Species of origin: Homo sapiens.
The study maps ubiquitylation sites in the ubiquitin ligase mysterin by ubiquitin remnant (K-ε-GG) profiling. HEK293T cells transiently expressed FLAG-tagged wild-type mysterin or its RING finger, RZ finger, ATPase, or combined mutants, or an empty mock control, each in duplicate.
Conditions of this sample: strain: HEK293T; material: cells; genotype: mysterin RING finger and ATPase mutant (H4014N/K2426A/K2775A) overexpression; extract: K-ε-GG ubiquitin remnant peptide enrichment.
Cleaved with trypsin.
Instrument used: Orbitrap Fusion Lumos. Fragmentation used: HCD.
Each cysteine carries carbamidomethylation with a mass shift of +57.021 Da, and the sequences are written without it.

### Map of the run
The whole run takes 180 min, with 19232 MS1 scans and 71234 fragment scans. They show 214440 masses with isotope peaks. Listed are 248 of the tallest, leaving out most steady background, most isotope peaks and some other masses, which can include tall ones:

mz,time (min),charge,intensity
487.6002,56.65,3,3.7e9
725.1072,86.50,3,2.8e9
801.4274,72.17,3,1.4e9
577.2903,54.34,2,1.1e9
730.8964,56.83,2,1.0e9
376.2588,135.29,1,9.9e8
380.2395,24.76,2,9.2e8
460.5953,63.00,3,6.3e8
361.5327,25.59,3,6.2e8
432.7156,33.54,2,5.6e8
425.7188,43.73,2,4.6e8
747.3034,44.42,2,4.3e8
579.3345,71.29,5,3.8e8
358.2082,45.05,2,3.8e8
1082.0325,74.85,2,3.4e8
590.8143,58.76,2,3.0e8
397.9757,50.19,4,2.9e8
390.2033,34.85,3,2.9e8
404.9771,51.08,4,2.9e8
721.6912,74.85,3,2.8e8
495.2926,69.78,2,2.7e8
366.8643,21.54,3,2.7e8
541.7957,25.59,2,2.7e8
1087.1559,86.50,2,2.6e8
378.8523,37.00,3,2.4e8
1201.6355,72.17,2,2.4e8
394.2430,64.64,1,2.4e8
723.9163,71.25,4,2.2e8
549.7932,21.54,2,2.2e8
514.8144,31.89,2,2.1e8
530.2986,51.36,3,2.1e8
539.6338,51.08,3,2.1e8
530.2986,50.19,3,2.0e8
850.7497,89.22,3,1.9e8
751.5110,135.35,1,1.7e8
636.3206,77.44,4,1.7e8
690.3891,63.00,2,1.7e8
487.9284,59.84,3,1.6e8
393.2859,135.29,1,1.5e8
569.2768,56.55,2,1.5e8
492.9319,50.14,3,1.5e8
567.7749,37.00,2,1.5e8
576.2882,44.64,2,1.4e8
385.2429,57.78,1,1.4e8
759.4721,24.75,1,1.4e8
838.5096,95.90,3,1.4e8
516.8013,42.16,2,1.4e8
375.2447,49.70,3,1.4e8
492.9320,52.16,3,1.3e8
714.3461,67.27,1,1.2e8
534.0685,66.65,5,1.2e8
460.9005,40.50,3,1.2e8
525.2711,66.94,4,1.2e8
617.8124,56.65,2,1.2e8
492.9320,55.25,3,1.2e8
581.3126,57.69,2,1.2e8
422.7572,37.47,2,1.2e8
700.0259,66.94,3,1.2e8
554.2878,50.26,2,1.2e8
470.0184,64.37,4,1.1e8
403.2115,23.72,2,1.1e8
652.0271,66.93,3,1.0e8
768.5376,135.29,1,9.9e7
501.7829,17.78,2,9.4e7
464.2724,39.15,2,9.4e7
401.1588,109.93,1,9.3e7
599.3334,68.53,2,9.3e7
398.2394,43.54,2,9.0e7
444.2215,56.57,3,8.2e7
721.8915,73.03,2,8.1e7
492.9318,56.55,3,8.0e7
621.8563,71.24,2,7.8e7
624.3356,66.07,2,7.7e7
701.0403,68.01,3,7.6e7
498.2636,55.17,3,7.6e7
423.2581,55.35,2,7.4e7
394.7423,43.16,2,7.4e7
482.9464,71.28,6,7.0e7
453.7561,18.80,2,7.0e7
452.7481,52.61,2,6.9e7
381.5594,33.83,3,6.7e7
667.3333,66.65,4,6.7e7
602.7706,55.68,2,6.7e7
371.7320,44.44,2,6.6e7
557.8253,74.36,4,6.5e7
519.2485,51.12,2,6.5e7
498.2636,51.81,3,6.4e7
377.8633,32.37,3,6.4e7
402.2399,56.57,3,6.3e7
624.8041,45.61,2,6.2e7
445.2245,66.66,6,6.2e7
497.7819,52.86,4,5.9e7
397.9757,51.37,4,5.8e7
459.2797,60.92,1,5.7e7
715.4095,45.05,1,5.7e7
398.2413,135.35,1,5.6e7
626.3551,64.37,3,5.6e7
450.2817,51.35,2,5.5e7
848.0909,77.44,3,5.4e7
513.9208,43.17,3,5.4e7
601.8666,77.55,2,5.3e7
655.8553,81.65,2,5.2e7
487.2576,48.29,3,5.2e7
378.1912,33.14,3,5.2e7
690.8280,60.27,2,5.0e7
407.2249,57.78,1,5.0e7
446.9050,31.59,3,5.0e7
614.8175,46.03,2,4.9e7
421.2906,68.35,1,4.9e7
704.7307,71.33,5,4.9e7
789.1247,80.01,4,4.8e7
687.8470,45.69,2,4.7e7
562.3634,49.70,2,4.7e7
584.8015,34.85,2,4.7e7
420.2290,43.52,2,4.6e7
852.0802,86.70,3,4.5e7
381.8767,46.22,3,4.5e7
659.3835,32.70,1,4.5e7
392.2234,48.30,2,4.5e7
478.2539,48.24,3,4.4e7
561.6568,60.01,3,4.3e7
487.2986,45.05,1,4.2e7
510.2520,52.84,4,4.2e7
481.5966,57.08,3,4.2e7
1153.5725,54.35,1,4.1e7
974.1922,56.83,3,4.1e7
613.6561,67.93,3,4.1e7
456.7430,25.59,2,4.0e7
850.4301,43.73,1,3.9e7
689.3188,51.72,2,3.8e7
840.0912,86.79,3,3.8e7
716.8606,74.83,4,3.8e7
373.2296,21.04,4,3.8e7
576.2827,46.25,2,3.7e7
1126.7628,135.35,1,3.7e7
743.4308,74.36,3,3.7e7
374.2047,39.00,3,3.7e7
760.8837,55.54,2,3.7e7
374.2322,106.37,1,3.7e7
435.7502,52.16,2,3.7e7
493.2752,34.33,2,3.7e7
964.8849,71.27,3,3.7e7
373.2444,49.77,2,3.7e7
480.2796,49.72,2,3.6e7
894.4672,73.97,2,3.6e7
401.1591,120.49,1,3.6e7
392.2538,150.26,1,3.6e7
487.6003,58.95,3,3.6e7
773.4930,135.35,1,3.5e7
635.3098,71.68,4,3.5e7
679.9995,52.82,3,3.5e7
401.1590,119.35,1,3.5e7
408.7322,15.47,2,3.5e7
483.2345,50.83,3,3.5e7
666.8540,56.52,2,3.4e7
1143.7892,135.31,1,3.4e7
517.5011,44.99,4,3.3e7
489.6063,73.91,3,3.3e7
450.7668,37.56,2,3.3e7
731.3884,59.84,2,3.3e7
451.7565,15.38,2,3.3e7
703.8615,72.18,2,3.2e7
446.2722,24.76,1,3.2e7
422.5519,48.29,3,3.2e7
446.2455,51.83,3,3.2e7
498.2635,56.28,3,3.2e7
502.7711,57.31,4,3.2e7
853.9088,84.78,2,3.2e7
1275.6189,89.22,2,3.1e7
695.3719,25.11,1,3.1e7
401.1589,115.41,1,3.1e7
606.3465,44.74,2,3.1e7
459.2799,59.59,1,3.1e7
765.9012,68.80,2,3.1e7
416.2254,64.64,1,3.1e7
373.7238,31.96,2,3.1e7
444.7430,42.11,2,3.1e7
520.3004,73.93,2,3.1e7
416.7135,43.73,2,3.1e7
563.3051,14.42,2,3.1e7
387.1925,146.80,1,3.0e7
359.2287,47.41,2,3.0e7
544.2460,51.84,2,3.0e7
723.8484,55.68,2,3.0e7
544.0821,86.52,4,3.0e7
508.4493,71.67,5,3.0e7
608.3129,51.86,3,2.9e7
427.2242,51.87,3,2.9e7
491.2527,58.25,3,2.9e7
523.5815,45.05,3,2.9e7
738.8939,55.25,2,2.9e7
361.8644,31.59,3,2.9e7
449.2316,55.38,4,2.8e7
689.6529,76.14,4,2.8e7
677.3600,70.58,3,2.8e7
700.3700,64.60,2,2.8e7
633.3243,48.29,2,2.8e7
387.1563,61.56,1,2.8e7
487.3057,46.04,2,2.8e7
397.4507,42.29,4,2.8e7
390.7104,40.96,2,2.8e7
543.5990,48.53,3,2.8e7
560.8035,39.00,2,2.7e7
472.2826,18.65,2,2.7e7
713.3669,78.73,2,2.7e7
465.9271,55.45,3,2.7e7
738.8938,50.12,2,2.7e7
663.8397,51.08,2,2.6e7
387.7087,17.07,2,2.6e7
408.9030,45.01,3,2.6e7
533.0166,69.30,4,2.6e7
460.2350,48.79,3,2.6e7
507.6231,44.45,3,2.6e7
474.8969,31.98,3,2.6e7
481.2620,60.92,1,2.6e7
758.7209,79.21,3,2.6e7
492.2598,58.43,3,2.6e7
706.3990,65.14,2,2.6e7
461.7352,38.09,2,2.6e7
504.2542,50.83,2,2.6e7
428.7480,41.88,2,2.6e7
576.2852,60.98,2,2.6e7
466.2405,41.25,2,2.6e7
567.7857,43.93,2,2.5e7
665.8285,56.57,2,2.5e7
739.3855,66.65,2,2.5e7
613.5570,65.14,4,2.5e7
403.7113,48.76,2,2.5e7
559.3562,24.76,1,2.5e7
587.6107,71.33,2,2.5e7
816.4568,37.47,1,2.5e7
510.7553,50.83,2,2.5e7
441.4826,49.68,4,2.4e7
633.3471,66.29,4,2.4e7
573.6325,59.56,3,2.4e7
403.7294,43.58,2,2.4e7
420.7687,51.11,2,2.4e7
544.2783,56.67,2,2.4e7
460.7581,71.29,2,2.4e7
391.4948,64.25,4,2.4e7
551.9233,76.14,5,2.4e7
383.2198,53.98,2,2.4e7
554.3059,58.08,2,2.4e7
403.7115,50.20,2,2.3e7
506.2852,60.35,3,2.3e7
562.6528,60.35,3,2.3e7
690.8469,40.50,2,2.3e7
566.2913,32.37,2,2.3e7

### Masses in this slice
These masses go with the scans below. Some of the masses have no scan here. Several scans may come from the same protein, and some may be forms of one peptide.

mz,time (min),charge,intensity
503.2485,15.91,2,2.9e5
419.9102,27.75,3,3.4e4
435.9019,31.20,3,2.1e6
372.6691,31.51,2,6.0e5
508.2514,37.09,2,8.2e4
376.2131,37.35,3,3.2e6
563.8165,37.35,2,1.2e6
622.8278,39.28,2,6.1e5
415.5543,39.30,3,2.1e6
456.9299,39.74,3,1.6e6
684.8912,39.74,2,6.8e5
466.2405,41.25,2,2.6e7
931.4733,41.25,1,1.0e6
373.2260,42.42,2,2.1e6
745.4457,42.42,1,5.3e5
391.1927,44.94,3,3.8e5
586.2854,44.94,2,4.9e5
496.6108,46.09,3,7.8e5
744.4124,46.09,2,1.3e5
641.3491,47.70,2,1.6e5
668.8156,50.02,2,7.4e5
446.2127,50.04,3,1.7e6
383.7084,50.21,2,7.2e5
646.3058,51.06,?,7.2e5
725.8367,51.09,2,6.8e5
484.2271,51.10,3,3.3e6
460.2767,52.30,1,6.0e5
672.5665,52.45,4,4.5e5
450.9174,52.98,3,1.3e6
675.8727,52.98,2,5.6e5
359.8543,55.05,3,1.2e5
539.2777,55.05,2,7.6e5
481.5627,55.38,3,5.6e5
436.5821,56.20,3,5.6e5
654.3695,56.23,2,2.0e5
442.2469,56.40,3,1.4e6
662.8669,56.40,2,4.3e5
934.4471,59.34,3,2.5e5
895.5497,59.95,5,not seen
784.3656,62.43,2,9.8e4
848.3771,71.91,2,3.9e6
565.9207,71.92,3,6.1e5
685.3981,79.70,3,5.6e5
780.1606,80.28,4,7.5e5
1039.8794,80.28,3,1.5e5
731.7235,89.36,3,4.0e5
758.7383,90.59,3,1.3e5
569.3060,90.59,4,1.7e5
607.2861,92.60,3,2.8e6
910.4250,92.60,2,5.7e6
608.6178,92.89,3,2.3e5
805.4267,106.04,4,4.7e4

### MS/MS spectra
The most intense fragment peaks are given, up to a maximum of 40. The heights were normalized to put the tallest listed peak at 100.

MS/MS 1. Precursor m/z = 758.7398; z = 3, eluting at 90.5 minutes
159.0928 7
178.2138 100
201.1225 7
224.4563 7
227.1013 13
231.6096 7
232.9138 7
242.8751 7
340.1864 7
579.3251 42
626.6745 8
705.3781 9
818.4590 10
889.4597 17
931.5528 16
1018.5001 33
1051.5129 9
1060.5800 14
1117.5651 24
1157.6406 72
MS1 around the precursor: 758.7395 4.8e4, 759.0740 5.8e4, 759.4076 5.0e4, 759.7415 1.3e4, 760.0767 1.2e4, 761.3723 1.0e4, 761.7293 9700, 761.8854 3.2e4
Best candidate: WK[GG]ALFEEVPELLTEAEKK
Assignment confidence: 90%
Other possibilities: nothing close
Labelled peaks:
159.0928 immonium W
227.1013 int(PE)
340.1864 int(PEL)
579.3251 y10^2+
705.3781 y6
818.4590 y7
889.4597 b6
931.5528 y8
1018.5001 b7
1060.5800 y9
1117.5651 b8
1157.6406 y10

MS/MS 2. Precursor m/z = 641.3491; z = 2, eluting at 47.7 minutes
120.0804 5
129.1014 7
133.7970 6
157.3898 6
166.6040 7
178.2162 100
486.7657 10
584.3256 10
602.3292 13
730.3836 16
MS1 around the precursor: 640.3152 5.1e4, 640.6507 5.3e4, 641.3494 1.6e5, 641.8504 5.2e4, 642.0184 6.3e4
Best candidate: [Gln->pyro-Glu]-QVVK[GG]QGLQER
Assignment confidence: 90%
Other possibilities: nothing close
Labelled peaks:
486.7657 y7^2+
584.3256 y5-H2O
602.3292 y5
730.3836 y6

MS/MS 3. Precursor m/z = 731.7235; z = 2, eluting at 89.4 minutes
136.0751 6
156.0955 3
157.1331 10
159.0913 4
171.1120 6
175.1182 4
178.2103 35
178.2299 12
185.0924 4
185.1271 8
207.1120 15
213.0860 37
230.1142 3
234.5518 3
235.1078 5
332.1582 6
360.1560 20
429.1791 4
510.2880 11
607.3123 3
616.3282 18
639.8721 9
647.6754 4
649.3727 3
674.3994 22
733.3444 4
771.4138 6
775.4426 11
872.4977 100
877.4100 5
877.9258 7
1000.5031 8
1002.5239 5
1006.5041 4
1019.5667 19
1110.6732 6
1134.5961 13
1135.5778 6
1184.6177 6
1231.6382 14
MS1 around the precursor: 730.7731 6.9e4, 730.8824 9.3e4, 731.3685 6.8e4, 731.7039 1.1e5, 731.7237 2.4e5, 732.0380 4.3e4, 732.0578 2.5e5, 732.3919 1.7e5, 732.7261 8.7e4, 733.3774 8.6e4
Best candidate: none found

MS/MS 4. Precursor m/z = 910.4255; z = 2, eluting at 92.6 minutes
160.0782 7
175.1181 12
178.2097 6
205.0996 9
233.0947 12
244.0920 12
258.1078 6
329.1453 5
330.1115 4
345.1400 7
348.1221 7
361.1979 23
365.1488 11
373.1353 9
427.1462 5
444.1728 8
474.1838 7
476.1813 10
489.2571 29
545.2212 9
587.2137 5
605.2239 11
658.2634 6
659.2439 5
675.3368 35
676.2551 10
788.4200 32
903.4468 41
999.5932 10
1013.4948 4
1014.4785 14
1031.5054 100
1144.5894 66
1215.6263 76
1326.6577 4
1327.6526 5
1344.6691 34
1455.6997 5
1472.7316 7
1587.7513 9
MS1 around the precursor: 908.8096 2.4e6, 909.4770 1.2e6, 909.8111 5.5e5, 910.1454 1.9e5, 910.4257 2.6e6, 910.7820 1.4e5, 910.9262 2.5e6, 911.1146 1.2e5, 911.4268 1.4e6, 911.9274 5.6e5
Best candidate: MTDQEAIQDLWQWR
Assignment confidence: 99%
Other possibilities: nothing close
Labelled peaks:
175.1181 y1
205.0996 a2
233.0947 b2
244.0920 int(DQ)
258.1078 int(QE)
329.1453 int(QEA)
330.1115 b3-H2O
345.1400 int(TDQ)
348.1221 b3
361.1979 y2
373.1353 int(DQE)
444.1728 int(DQEA)
474.1838 int(TDQE)
476.1813 b4
489.2571 y3
587.2137 b5-H2O
605.2239 b5
675.3368 y4
676.2551 b6
788.4200 y5
903.4468 y6
1013.4948 y7-H2O
1014.4785 y7-NH3
1031.5054 y7
1144.5894 y8
1215.6263 y9
1326.6577 y10-H2O
1327.6526 y10-NH3
1344.6691 y10
1455.6997 y11-NH3
1472.7316 y11
1587.7513 y12

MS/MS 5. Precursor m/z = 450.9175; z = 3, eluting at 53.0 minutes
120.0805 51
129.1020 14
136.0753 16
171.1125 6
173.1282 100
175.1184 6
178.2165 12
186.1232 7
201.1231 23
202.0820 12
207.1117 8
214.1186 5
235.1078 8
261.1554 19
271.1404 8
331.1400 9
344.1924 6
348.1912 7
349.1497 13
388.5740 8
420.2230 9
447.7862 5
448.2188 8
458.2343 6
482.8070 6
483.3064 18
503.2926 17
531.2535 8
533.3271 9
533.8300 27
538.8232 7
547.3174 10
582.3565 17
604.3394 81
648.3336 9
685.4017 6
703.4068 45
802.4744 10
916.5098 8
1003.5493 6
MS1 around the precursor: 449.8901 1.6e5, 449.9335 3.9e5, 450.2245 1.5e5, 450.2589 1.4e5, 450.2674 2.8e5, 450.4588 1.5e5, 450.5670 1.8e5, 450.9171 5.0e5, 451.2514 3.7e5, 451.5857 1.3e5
Best candidate: SLFSNVVTK[GG]NK
Assignment confidence: 99%
Other possibilities: nothing close
Labelled peaks:
120.0805 immonium F
129.1020 y1-H2O
173.1282 a2
186.1232 int(NV-CO)
201.1231 b2
202.0820 int(SN)
207.1117 int(FS-CO)
214.1186 int(NV)
235.1078 int(FS)
261.1554 y2
331.1400 int(FSN-H2O)
344.1924 int(TK[GG])
348.1912 b3
349.1497 int(FSN)
448.2188 int(FSNV)
458.2343 int(TK[GG]N)
503.2926 y3
531.2535 b5-H2O
604.3394 y4
648.3336 b6
685.4017 y5-H2O
703.4068 y5
802.4744 y6
916.5098 y7
1003.5493 y8

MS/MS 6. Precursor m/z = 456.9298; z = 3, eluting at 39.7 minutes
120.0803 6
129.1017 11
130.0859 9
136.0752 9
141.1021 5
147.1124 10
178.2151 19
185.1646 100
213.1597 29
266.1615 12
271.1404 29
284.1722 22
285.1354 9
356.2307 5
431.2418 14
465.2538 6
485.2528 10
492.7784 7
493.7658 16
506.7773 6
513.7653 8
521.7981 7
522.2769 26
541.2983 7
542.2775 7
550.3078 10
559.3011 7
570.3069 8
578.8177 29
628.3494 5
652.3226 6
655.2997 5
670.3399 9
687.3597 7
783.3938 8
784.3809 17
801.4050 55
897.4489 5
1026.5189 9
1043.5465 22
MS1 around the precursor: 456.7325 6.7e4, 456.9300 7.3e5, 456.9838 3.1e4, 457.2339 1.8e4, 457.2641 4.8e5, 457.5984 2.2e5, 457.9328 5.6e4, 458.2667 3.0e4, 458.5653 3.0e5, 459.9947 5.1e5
Best candidate: LVIK[GG]NQQFHK
Assignment confidence: 99%
Other possibilities: nothing close
Labelled peaks:
120.0803 immonium F
129.1017 y1-H2O
130.0859 y1-NH3
147.1124 y1
185.1646 a2
213.1597 b2
266.1615 y2-H2O
284.1722 y2
285.1354 int(FH)
356.2307 int(IK[GG])
431.2418 y3
513.7653 y7-NH3^2+
522.2769 y7^2+
542.2775 y4-NH3
559.3011 y4
570.3069 y8-NH3^2+
578.8177 y8^2+
628.3494 y9^2+
670.3399 y5-NH3
687.3597 y5
784.3809 y6-NH3
801.4050 y6
1026.5189 y7-NH3
1043.5465 y7

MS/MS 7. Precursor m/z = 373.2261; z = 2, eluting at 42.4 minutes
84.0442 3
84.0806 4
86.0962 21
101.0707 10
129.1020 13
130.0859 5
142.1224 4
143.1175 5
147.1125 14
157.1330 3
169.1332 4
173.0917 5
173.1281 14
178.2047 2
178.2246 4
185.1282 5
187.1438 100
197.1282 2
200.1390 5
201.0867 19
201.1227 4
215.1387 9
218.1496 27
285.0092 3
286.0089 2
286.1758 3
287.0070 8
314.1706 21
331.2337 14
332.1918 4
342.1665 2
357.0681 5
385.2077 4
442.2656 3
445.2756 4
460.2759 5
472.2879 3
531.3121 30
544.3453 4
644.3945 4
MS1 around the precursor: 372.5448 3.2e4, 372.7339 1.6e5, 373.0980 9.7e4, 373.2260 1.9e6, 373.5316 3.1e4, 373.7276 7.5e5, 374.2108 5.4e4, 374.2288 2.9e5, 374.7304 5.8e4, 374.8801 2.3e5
Best candidate: TLAEIAK
Assignment confidence: 98%
Other possibilities: nothing close
Labelled peaks:
84.0442 immonium E-H2O
84.0806 immonium K-NH3
86.0962 immonium L/I
129.1020 y1-H2O
130.0859 y1-NH3
147.1125 y1
157.1330 int(LA-CO)
173.0917 int(AE-CO)
185.1282 int(LA)
187.1438 a2
197.1282 b2-H2O
200.1390 y2-H2O
201.0867 int(AE)
201.1227 y2-NH3
215.1387 b2
218.1496 y2
286.1758 b3
314.1706 int(LAE)
331.2337 y3
385.2077 int(AEIA)
442.2656 y4-H2O
460.2759 y4
531.3121 y5
644.3945 y6

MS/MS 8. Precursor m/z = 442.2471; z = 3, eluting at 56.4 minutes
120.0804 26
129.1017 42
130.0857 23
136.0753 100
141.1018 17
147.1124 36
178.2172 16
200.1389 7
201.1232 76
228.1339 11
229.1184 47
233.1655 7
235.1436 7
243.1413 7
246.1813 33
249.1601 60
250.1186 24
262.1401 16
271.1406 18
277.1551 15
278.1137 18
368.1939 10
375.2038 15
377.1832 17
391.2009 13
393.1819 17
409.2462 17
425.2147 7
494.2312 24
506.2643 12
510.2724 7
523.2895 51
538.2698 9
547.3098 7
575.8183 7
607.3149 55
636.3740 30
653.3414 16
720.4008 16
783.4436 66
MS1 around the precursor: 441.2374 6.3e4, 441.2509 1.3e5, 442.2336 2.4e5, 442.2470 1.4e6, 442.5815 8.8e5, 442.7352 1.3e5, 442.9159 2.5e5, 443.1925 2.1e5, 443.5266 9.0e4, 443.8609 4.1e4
Best candidate: VEAK[GG]FINYVK
Assignment confidence: 99%
Other possibilities: nothing close
Labelled peaks:
120.0804 immonium F
129.1017 y1-H2O
130.0857 y1-NH3
136.0753 immonium Y
147.1124 y1
200.1389 int(IN-CO)
201.1232 a2
228.1339 int(IN)
229.1184 b2
246.1813 y2
250.1186 int(NY-CO)
278.1137 int(NY)
375.2038 int(FIN)
377.1832 int(NYV)
391.2009 int(INY)
409.2462 y3
506.2643 y4-NH3
523.2895 y4
538.2698 int(FINY)
636.3740 y5
783.4436 y6

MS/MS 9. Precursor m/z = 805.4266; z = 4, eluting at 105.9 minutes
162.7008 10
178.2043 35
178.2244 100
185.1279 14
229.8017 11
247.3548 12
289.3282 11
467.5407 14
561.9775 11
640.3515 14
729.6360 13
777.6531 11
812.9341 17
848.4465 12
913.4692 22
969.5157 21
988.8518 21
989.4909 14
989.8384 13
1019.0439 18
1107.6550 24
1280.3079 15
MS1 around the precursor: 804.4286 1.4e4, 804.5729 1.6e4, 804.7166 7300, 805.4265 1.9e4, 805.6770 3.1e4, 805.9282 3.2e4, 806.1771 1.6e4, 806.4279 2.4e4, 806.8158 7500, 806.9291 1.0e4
Best candidate: IAAPSGSAADK[GG]VVIEACDELGIILAHTNLR
Assignment confidence: 60%
Other possibilities: nothing close
Labelled peaks:
185.1279 b2
640.3515 y5
812.9341 y14^2+
848.4465 y15^2+
969.5157 y17^2+
1019.0439 y18^2+
1107.6550 y10

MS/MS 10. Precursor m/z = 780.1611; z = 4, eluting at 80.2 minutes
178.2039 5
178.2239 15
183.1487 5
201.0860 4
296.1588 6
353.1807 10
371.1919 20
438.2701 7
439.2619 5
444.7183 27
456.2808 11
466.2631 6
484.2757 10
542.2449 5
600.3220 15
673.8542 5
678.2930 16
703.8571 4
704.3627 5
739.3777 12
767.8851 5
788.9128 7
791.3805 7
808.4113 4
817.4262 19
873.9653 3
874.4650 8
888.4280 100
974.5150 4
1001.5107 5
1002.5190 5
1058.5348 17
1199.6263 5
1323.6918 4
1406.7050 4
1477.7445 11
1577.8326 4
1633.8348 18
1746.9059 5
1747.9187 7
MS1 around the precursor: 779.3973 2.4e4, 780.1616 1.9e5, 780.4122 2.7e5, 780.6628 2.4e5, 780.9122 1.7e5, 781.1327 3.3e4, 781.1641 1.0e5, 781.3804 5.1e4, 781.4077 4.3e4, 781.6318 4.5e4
Best candidate: EALGIPAAASFK[GG]HVSPAGAAVGIPLSEDEAK
Assignment confidence: 90%
Other possibilities: nothing close
Labelled peaks:
201.0860 b2
296.1588 b3-H2O
353.1807 b4-H2O
371.1919 b4
444.7183 y8^2+
456.2808 a5
466.2631 b5-H2O
484.2757 b5
542.2449 int(PLSED)
678.2930 y6
788.9128 b15-NH3^2+
791.3805 y7
888.4280 y8
1001.5107 y9
1002.5190 y9 M+1
1058.5348 y10
1477.7445 b30-NH3^2+

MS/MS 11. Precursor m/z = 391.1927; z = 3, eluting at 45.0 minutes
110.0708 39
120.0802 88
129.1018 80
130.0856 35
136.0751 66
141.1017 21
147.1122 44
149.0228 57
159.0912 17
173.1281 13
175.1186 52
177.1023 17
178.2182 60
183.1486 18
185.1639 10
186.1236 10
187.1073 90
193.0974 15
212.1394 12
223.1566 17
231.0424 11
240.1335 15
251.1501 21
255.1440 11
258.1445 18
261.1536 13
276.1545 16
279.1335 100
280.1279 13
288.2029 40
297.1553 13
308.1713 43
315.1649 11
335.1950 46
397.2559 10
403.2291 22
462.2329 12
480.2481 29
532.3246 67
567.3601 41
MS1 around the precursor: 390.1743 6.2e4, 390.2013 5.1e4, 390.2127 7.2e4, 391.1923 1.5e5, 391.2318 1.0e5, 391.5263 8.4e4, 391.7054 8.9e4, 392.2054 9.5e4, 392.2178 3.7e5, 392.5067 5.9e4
Best candidate: KGEFETGFEK
Assignment confidence: 99%
Other possibilities: nothing close
Labelled peaks:
120.0802 immonium F
129.1018 y1-H2O
130.0856 y1-NH3
147.1122 y1
186.1236 b2
258.1445 y2-H2O
276.1545 y2
297.1553 b3-H2O
315.1649 b3
462.2329 b4
480.2481 y4

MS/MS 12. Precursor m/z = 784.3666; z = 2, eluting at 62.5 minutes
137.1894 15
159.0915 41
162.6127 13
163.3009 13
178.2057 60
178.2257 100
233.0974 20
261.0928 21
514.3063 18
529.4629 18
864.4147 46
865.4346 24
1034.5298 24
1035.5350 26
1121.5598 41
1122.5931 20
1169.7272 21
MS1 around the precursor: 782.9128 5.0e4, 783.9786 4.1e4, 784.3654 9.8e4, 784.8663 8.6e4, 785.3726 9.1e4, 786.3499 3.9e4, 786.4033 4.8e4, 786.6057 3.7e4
Best candidate: MEWSGICTTQQVK
Assignment confidence: 90%
Other possibilities: nothing close
Labelled peaks:
159.0915 immonium W
233.0974 a2
261.0928 b2
864.4147 y7
1034.5298 y9
1035.5350 y9 M+1
1121.5598 y10

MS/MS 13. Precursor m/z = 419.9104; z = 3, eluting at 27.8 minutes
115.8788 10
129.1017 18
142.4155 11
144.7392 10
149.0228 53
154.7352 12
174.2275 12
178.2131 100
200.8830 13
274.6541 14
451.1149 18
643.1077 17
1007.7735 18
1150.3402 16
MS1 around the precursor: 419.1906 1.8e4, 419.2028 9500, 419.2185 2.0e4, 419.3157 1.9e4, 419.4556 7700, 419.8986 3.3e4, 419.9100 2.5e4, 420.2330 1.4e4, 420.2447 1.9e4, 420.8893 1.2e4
Best candidate: unassigned

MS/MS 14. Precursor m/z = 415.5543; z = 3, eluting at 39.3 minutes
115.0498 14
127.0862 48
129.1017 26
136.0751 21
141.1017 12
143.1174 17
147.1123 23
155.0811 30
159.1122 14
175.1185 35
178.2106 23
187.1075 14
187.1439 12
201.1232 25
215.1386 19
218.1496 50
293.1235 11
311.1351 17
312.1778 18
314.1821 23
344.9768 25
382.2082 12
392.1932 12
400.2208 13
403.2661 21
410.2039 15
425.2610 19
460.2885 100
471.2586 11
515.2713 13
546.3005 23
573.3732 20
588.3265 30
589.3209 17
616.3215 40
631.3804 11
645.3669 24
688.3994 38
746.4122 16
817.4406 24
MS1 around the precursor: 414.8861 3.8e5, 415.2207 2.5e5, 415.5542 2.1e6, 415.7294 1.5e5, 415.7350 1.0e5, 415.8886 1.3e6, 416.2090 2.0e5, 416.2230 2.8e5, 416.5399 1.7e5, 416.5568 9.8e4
Best candidate: GPSSVEDIK[GG]AK
Assignment confidence: 99%
Other possibilities: nothing close
Labelled peaks:
127.0862 a2
129.1017 y1-H2O
147.1123 y1
155.0811 b2
159.1122 int(SV-CO)
187.1075 int(SV)
201.1232 y2-NH3
218.1496 y2
311.1351 b4-H2O
314.1821 int(K[GG]A)
400.2208 y6-H2O^2+
410.2039 b5-H2O
460.2885 y3
471.2586 int(DIK[GG])
573.3732 y4
688.3994 y5
817.4406 y6

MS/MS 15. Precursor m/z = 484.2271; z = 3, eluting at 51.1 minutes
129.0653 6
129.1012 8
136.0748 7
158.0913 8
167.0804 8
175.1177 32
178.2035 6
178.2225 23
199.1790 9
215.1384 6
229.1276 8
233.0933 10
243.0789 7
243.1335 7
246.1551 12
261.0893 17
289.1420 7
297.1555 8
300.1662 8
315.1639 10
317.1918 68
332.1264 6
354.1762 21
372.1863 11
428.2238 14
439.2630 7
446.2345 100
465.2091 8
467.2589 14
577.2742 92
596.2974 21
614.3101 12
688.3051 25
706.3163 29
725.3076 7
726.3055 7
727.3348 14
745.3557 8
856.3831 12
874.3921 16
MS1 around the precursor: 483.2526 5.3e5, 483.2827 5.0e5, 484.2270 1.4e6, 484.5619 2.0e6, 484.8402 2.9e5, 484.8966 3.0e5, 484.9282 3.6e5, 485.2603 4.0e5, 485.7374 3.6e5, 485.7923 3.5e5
Best candidate: EK[GG]LEMEMEAAR
Assignment confidence: 99%
Other possibilities: nothing close
Labelled peaks:
158.0913 y1-NH3
175.1177 y1
215.1384 int(LE-CO)
229.1276 y2-NH3
233.0933 int(EM-CO)
243.0789 int(EM-H2O)
243.1335 int(LE)
246.1551 y2
261.0893 int(EM)
289.1420 y5^2+
300.1662 y3-NH3
317.1918 y3
332.1264 int(MEA)
354.1762 b2-H2O
372.1863 b2
428.2238 y4-H2O
446.2345 y4
467.2589 b3-H2O
577.2742 y5
596.2974 b4-H2O
614.3101 b4
688.3051 y6-H2O
706.3163 y6
727.3348 b5-H2O
745.3557 b5
856.3831 b6-H2O
874.3921 b6

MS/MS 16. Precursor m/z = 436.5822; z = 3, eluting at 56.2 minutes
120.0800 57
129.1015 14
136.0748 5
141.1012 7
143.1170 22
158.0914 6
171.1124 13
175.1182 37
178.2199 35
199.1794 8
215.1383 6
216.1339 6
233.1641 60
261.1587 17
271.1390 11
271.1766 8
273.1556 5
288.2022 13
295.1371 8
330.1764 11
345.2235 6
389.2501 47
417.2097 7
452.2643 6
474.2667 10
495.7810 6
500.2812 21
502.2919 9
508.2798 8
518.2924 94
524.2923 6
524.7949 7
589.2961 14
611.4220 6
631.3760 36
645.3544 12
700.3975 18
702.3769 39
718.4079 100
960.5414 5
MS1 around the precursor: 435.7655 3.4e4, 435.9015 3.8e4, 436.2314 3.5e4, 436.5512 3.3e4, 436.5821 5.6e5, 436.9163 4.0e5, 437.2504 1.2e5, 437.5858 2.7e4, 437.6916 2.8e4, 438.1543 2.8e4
Best candidate: LFSK[GG]SIETLR
Assignment confidence: 99%
Other possibilities: nothing close
Labelled peaks:
120.0800 immonium F
158.0914 y1-NH3
175.1182 y1
215.1383 int(TL)
233.1641 a2
261.1587 b2
271.1766 y2-NH3
288.2022 y2
330.1764 b3-H2O
389.2501 y3
417.2097 int(SK[GG]S)
500.2812 y4-H2O
518.2924 y4
524.2923 y8^2+
524.7949 y8^2+ M+1
631.3760 y5
700.3975 y6-H2O
718.4079 y6
960.5414 y7

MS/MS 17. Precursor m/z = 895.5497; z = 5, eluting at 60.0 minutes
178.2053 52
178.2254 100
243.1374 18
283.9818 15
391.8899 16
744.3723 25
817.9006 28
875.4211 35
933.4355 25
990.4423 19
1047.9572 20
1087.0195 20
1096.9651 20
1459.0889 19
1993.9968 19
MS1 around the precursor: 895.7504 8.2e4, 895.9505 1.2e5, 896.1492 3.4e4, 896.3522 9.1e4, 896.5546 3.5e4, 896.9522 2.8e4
Best candidate: VKLAADEDDDDDDEEDDDEDDDDDDFDDEEAEEKAPVKK
Assignment confidence: 60%
Other possibilities: nothing close
Labelled peaks:
744.3723 y13^2+
817.9006 y14^2+
875.4211 y15^2+
990.4423 y17^2+
1047.9572 y18^2+
1096.9651 y19-NH3^2+

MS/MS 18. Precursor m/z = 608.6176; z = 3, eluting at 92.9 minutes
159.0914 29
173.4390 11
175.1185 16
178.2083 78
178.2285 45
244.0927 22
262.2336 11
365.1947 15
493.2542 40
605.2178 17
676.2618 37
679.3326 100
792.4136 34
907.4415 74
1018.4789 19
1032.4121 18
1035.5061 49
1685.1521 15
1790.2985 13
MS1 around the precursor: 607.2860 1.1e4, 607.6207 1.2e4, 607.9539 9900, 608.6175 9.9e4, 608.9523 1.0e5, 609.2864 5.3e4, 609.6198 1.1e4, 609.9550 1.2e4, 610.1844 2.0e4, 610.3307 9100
Compared with scan 4, the neutral mass is about 3.99 Da heavier. Shared peaks include that scan's b5, b6 and y1. Shifted by that mass: scan 4's y2 to 365.1947, y3 to 493.2542, y4 to 679.3326, y5 to 792.4136, y6 to 907.4415.
Best candidate: MTDQEAIQDLWQW[Trp->Kynurenin]R
Assignment confidence: 90%
Other possibilities: nothing close
Labelled peaks:
159.0914 immonium W
175.1185 y1
244.0927 int(DQ)
365.1947 y2
493.2542 y3
605.2178 b5
676.2618 b6
679.3326 y4
792.4136 y5
907.4415 y6
1018.4789 y7-NH3
1032.4121 b9
1035.5061 y7

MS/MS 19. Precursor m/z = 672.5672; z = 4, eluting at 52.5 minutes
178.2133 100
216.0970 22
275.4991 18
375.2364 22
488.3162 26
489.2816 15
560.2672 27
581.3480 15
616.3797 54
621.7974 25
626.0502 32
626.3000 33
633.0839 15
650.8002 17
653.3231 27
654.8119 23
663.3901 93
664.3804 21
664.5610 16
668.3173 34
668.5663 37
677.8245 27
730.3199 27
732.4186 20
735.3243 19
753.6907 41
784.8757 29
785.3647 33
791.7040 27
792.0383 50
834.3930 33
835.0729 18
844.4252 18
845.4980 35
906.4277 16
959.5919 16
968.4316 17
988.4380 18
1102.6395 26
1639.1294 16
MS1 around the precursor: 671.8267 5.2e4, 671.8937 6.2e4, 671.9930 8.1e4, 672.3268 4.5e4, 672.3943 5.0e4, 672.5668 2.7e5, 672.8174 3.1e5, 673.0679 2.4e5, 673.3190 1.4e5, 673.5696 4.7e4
Best candidate: ADKDYHFK[GG]VDNDENEHQLSLR
Assignment confidence: 80%
Other possibilities: ADK[GG]DYHFKVDNDENEHQLSLR (5%)
Labelled peaks (best match):
375.2364 y3
488.3162 y4
489.2816 int(FK[GG]V)
560.2672 b8^2+
616.3797 y5
626.0502 y19^4+
626.3000 y19^4+ M+1
653.3231 y15^3+
654.8119 y20^4+
668.3173 prec-NH3^4+
668.5663 prec-NH3^4+ M+1
677.8245 y11^2+
730.3199 b6
784.8757 y13^2+
791.7040 y18^3+
792.0383 y18^3+ M+1

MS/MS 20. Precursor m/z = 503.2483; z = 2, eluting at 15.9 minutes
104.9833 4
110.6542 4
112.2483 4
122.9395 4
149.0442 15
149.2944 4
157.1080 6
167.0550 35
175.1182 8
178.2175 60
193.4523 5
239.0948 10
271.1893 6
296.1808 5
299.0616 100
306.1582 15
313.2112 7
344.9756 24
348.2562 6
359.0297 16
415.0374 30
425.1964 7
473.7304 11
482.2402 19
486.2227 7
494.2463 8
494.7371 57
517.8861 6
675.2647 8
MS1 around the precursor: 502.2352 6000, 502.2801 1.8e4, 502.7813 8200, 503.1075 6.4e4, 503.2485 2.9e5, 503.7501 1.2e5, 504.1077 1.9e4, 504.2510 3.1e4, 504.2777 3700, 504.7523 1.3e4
Best candidate: RREEEMR
Assignment confidence: 65%
Other possibilities: nothing close
Labelled peaks:
157.1080 y1-H2O
175.1182 y1
296.1808 b2-NH3
306.1582 y2
313.2112 b2
425.1964 y6^2+
494.2463 prec-H2O^2+
494.7371 prec-NH3^2+
675.2647 y5-H2O

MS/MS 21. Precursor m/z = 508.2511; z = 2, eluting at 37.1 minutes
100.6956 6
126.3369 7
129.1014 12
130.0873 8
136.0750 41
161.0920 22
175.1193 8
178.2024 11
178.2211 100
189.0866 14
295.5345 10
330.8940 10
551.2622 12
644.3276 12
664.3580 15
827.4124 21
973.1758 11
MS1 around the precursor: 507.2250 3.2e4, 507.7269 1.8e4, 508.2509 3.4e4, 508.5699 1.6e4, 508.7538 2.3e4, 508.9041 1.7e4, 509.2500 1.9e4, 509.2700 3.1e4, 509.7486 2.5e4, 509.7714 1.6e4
Best candidate: STYIESSTK
Assignment confidence: 90%
Other possibilities: nothing close
Labelled peaks:
129.1014 y1-H2O
130.0873 y1-NH3
136.0750 immonium Y
161.0920 a2
189.0866 b2
551.2622 y5
664.3580 y6
827.4124 y7

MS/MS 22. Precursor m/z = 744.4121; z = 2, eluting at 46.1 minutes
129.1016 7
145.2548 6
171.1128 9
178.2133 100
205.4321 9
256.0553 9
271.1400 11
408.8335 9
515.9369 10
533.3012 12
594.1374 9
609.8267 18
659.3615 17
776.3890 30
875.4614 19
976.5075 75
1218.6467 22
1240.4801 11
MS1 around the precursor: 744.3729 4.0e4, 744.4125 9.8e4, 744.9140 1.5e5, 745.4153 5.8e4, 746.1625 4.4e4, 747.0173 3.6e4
Best candidate: VAVK[GG]TVNESASLR
Assignment confidence: 99%
Other possibilities: nothing close
Labelled peaks:
171.1128 b2
533.3012 y5
609.8267 y10^2+
659.3615 y11^2+
776.3890 y7
875.4614 y8
976.5075 y9
1218.6467 y10

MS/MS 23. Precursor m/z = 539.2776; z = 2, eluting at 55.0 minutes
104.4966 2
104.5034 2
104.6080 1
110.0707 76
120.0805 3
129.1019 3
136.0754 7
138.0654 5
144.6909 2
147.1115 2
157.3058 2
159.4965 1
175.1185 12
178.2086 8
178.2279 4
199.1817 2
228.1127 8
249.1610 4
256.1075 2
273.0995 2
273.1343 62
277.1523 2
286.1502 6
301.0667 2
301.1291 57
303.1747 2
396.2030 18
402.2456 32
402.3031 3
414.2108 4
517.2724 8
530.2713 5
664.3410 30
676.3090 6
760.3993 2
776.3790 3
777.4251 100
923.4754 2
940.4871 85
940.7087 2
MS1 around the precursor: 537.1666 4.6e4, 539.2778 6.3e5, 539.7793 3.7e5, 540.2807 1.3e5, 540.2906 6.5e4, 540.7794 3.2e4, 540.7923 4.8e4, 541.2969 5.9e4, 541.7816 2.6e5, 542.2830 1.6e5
Best candidate: HYLFDVQR
Assignment confidence: 99%
Other possibilities: nothing close
Labelled peaks:
110.0707 immonium H
120.0805 immonium F
136.0754 immonium Y
175.1185 y1
249.1610 int(YL-CO)
273.1343 a2
277.1523 int(YL)
286.1502 y2-NH3
301.1291 b2
303.1747 y2
396.2030 b3-H2O
402.2456 y3
414.2108 b3
517.2724 y4
530.2713 prec-H2O^2+
664.3410 y5
676.3090 b5
760.3993 y6-NH3
777.4251 y6
940.4871 y7

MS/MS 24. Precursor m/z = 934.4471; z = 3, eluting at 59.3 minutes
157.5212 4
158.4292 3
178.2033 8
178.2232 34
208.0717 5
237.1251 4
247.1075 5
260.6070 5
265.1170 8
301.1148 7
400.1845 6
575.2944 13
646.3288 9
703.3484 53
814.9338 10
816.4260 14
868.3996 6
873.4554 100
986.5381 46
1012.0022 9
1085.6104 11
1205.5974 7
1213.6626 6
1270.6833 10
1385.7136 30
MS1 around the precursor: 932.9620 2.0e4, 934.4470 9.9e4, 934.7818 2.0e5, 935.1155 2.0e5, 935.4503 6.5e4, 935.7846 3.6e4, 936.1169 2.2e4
Best candidate: YTQSNSVCYAK[GG]N[Deamidated]GQVIGIGAGQQSR
Assignment confidence: 90%
Other possibilities: nothing close
Labelled peaks:
237.1251 a2
247.1075 b2-H2O
265.1170 b2
301.1148 int(N[Deamidated]GQ)
400.1845 int(N[Deamidated]GQV)
575.2944 y5
646.3288 y6
703.3484 y7
816.4260 y8
873.4554 y9
986.5381 y10
1085.6104 y11
1213.6626 y12
1270.6833 y13
1385.7136 y14

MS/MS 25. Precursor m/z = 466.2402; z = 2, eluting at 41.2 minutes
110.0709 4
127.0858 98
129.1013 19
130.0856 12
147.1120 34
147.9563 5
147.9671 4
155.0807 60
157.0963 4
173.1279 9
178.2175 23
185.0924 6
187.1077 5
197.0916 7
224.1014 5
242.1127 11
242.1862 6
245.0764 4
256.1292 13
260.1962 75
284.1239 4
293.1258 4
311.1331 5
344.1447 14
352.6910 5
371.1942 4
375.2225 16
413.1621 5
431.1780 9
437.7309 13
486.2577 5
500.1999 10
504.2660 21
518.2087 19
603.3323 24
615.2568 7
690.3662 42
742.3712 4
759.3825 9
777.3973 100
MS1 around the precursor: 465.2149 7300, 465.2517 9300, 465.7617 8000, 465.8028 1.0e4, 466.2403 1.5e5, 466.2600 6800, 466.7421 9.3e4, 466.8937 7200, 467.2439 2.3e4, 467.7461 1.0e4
Relative to scan 14, the neutral mass is about 313.18 Da lighter. Shared peaks include scan 14's b2 and y1. Shifted by that mass: scan 14's y4 to 260.1962 (y2 here), y5 to 375.2225 (y3 here), y6 to 504.2660 (y4 here).
Best candidate: GPSSVEDIK
Assignment confidence: 99%
Other possibilities: nothing close
Labelled peaks:
127.0858 a2
129.1013 y1-H2O
130.0856 y1-NH3
147.1120 y1
155.0807 b2
157.0963 int(PS-CO)
185.0924 int(PS)
187.1077 int(SV)
224.1014 b3-H2O
242.1127 b3
242.1862 y2-H2O
245.0764 int(ED)
260.1962 y2
311.1331 b4-H2O
344.1447 int(VED)
371.1942 int(PSSV)
375.2225 y3
431.1780 int(SVED)
437.7309 y8^2+
486.2577 y4-H2O
504.2660 y4
603.3323 y5
615.2568 int(PSSVED)
690.3662 y6
759.3825 y7-H2O
777.3973 y7

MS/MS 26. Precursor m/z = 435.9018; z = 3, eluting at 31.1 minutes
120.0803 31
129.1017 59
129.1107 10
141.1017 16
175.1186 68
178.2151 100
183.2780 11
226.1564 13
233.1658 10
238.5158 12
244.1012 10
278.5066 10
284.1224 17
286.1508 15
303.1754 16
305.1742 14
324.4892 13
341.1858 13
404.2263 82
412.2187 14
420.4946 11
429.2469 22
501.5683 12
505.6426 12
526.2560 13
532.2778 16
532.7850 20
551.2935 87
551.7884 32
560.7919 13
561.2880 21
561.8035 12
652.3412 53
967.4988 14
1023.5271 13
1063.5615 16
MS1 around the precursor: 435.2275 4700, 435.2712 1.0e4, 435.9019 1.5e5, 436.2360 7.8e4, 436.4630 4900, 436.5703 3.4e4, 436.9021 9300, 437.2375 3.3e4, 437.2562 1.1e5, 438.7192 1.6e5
Best candidate: KPGEK[GG]TFTQR
Assignment confidence: 90%
Other possibilities: K[GG]PGEKTFTQR (5%)
Labelled peaks (best match):
120.0803 immonium F
175.1186 y1
226.1564 b2
284.1224 int(PGE)
286.1508 y2-NH3
303.1754 y2
404.2263 y3
412.2187 b4
551.2935 y4
652.3412 y5
1023.5271 y7

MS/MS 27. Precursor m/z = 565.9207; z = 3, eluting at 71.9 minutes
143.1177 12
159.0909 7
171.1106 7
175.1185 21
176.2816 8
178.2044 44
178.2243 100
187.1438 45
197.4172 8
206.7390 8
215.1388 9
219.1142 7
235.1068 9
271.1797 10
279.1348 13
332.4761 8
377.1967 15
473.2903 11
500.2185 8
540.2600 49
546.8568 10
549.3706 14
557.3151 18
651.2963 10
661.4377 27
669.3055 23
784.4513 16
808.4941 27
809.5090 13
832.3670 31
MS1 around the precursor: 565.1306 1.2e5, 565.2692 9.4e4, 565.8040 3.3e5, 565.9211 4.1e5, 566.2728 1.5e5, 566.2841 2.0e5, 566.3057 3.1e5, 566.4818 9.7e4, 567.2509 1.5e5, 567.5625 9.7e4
Best candidate: FAQPGSFEYEYAMR
Assignment confidence: 90%
Other possibilities: nothing close
Labelled peaks:
175.1185 y1
219.1142 b2
377.1967 y3
540.2600 y4
651.2963 y5-H2O
669.3055 y5
832.3670 y6

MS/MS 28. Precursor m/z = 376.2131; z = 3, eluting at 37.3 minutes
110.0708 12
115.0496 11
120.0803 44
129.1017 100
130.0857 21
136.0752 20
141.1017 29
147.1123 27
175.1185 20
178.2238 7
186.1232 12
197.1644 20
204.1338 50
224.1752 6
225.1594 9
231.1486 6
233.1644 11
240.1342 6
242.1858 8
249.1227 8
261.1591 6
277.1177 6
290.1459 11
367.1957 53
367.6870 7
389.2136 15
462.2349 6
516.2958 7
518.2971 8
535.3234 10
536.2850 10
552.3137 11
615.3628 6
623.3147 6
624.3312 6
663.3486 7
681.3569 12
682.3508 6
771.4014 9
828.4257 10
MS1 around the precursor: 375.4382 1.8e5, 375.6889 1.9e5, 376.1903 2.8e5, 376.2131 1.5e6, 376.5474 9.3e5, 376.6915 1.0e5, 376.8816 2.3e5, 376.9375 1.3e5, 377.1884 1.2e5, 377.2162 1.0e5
Best candidate: KLFEK[GG]YGK
Assignment confidence: 99%
Other possibilities: nothing close
Labelled peaks:
120.0803 immonium F
129.1017 y1-H2O
130.0857 y1-NH3
136.0752 immonium Y
147.1123 y1
186.1232 b3-H2O^2+
204.1338 y2
224.1752 b2-H2O
225.1594 b2-NH3
233.1644 int(LF-CO)
242.1858 b2
249.1227 int(FE-CO)
261.1591 int(LF)
277.1177 int(FE)
367.1957 y3
518.2971 b4

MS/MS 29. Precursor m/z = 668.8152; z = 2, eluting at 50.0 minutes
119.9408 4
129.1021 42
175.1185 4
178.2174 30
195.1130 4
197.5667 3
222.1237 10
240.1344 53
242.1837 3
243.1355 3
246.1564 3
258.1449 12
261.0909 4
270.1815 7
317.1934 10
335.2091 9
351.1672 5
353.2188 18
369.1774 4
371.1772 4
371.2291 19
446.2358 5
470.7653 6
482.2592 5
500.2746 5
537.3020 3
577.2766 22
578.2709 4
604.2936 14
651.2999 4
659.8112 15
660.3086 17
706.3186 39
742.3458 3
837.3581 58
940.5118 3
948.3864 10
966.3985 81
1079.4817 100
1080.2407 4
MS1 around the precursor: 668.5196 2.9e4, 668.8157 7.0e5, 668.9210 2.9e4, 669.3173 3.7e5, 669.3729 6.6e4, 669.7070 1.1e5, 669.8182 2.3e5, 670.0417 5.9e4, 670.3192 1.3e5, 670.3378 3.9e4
Compared with scan 15, this peptide measures about 114.04 Da lighter. Shared peaks include scan 15's y1, y2, y3, y4, y5 and y6. Shifted by that mass: scan 15's b2 to 258.1449, b4 to 500.2746.
Best candidate: EKLEMEMEAAR
Assignment confidence: 99%
Other possibilities: nothing close
Labelled peaks:
175.1185 y1
240.1344 b2-H2O
243.1355 int(LE)
246.1564 y2
258.1449 b2
261.0909 int(EM)
317.1934 y3
353.2188 b3-H2O
371.2291 b3
446.2358 y4
482.2592 b4-H2O
500.2746 b4
577.2766 y5
604.2936 y10^2+
659.8112 prec-H2O^2+
660.3086 prec-NH3^2+
706.3186 y6
742.3458 b6-H2O
837.3581 y7
948.3864 y8-H2O
966.3985 y8
1079.4817 y9

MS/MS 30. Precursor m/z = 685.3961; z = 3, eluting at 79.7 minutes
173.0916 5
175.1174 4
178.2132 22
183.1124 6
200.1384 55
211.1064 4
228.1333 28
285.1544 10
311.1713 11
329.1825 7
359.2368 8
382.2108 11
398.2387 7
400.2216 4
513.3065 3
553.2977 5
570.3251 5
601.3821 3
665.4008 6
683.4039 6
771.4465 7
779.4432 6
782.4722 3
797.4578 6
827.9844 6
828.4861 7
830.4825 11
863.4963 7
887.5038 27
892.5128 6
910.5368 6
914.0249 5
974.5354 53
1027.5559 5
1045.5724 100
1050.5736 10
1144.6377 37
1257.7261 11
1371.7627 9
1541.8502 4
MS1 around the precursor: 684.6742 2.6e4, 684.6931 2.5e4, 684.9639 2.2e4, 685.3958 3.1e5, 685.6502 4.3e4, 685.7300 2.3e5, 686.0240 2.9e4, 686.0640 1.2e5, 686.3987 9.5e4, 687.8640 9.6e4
Best candidate: NLTALGLNLVASGGTAK[GG]ALR
Assignment confidence: 99%
Other possibilities: nothing close
Labelled peaks:
173.0916 int(TA)
175.1174 y1
200.1384 a2
211.1064 b2-NH3
228.1333 b2
285.1544 int(GLN)
311.1713 b3-H2O
329.1825 b3
359.2368 y3
382.2108 b4-H2O
398.2387 int(LGLN)
400.2216 b4
513.3065 b5
553.2977 b6-NH3
570.3251 b6
601.3821 y4
665.4008 b7-H2O
683.4039 b7
771.4465 y15^2+
779.4432 b8-H2O
797.4578 b8
827.9844 y16^2+
828.4861 y16^2+ M+1
830.4825 y7
863.4963 y17^2+
887.5038 y8
892.5128 b9-H2O
910.5368 b9
914.0249 y18^2+
974.5354 y9
1027.5559 y10-H2O
1045.5724 y10
1144.6377 y11
1257.7261 y12
1371.7627 y13
1541.8502 y15

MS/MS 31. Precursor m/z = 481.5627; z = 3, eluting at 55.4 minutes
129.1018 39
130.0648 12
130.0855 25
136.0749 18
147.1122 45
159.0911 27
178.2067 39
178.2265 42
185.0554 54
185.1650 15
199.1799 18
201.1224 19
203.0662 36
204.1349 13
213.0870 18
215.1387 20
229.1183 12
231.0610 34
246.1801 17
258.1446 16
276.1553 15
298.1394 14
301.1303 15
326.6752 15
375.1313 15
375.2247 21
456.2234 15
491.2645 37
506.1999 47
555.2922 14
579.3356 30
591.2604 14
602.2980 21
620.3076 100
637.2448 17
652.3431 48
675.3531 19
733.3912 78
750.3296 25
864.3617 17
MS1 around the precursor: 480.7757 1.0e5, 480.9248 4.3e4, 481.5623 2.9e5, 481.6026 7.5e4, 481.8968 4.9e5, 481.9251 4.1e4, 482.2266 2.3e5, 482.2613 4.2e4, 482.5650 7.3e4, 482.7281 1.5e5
Best candidate: EQEHMINWVEK
Assignment confidence: 90%
Other possibilities: nothing close
Labelled peaks:
129.1018 y1-H2O
130.0855 y1-NH3
147.1122 y1
159.0911 immonium W
258.1446 y2-H2O
276.1553 y2
375.2247 y3
506.1999 b4-H2O
637.2448 b5-H2O
675.3531 y5
750.3296 b6-H2O
864.3617 b7-H2O

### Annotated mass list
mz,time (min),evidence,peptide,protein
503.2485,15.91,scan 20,RREEEMR (uncertain),"NONO, if the peptide is right"
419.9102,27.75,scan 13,no label,-
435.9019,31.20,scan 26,KPGEK[GG]TFTQR (site uncertain),NONO
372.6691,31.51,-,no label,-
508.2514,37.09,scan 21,STYIESSTK,CLPTM1
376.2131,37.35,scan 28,KLFEK[GG]YGK,NONO
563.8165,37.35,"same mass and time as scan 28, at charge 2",KLFEK[GG]YGK,NONO
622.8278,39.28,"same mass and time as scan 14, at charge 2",GPSSVEDIK[GG]AK,NPM1
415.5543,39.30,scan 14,GPSSVEDIK[GG]AK,NPM1
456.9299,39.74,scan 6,LVIK[GG]NQQFHK,NONO
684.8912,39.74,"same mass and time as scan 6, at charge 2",LVIK[GG]NQQFHK,NONO
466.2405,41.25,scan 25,GPSSVEDIK,NPM1
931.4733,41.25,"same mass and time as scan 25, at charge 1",GPSSVEDIK,NPM1
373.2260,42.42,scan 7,TLAEIAK,NONO (or a close relative)
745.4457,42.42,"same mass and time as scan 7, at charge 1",TLAEIAK,NONO (or a close relative)
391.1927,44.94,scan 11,KGEFETGFEK,GSPT1 (or a close relative)
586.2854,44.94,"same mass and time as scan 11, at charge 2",KGEFETGFEK,GSPT1 (or a close relative)
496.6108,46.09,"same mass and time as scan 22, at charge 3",VAVK[GG]TVNESASLR,INSR
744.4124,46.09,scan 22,VAVK[GG]TVNESASLR,INSR
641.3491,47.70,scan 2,[Gln->pyro-Glu]-QVVK[GG]QGLQER,GTF3C4
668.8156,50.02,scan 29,EKLEMEMEAAR,NONO
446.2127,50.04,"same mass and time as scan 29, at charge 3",EKLEMEMEAAR,NONO
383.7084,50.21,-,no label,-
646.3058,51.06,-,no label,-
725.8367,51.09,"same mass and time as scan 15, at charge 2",EK[GG]LEMEMEAAR,NONO
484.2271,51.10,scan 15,EK[GG]LEMEMEAAR,NONO
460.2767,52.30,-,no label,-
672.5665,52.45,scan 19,ADKDYHFK[GG]VDNDENEHQLSLR (site uncertain),NPM1
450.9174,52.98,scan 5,SLFSNVVTK[GG]NK,ATIC
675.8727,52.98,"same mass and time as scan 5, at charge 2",SLFSNVVTK[GG]NK,ATIC
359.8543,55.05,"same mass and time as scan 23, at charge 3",HYLFDVQR,ATP5PB
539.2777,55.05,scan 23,HYLFDVQR,ATP5PB
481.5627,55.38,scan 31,EQEHMINWVEK,ATP5PB
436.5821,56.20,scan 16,LFSK[GG]SIETLR,UBA2
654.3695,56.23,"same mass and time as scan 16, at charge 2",LFSK[GG]SIETLR,UBA2
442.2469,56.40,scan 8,VEAK[GG]FINYVK,NPM1
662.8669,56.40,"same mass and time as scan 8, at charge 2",VEAK[GG]FINYVK,NPM1
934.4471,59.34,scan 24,YTQSNSVCYAK[GG]N[Deamidated]GQVIGIGAGQQSR,ATIC
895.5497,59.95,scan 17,VKLAADEDDDDDDEEDDDEDDDDDDFDDEEAEEKAPVKK (uncertain),"NPM1, if the peptide is right"
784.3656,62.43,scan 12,MEWSGICTTQQVK,GTF3C4
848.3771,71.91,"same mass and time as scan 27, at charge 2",FAQPGSFEYEYAMR,NONO
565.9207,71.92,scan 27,FAQPGSFEYEYAMR,NONO
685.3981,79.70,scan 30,NLTALGLNLVASGGTAK[GG]ALR,ATIC
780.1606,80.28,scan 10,EALGIPAAASFK[GG]HVSPAGAAVGIPLSEDEAK,ATIC
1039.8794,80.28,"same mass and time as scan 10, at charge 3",EALGIPAAASFK[GG]HVSPAGAAVGIPLSEDEAK,ATIC
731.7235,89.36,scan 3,no label,-
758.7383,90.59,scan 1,WK[GG]ALFEEVPELLTEAEKK,ATIC
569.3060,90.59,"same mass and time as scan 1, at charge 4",WK[GG]ALFEEVPELLTEAEKK,ATIC
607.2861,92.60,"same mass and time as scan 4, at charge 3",MTDQEAIQDLWQWR,NPM1
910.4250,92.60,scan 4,MTDQEAIQDLWQWR,NPM1
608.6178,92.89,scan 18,MTDQEAIQDLWQW[Trp->Kynurenin]R,NPM1
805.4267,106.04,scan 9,IAAPSGSAADK[GG]VVIEACDELGIILAHTNLR (uncertain),"ATIC, if the peptide is right"

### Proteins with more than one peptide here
- Scans 1, 5, 10, 24 and 30: 5 peptides of Bifunctional purine biosynthesis protein ATIC (ATIC, P31939). These scans cover residues 23-42, 255-285, 398-408, 427-451 and 508-525 of its 592 residues. Scan 9 may belong here too.
- Scans 2 and 12: 2 peptides of General transcription factor 3C polypeptide 4 (GTF3C4, Q9UKN8). These scans cover residues 251-263 and 630-639 of its 822 residues.
- Scans 4, 8, 14, 18, 19 and 25: 5 peptides of Nucleophosmin (NPM1, P06748). These scans cover residues 25-45, 240-250, 264-273 and 278-291 of its 294 residues. Scan 17 may belong here too.
- Scans 6, 7, 15, 26, 27, 28 and 29: 6 peptides of Non-POU domain-containing octamer-binding protein (NONO, Q15233). These scans cover residues 64-73, 92-99, 120-126, 240-249, 257-270 and 294-304 of its 471 residues. 1 of the peptides could also come from a close relative. Scan 20 may belong here too.
- Scans 23 and 31: 2 peptides of ATP synthase peripheral stalk subunit b, mitochondrial (ATP5PB, P24539). These scans cover residues 164-171 and 211-221 of its 256 residues.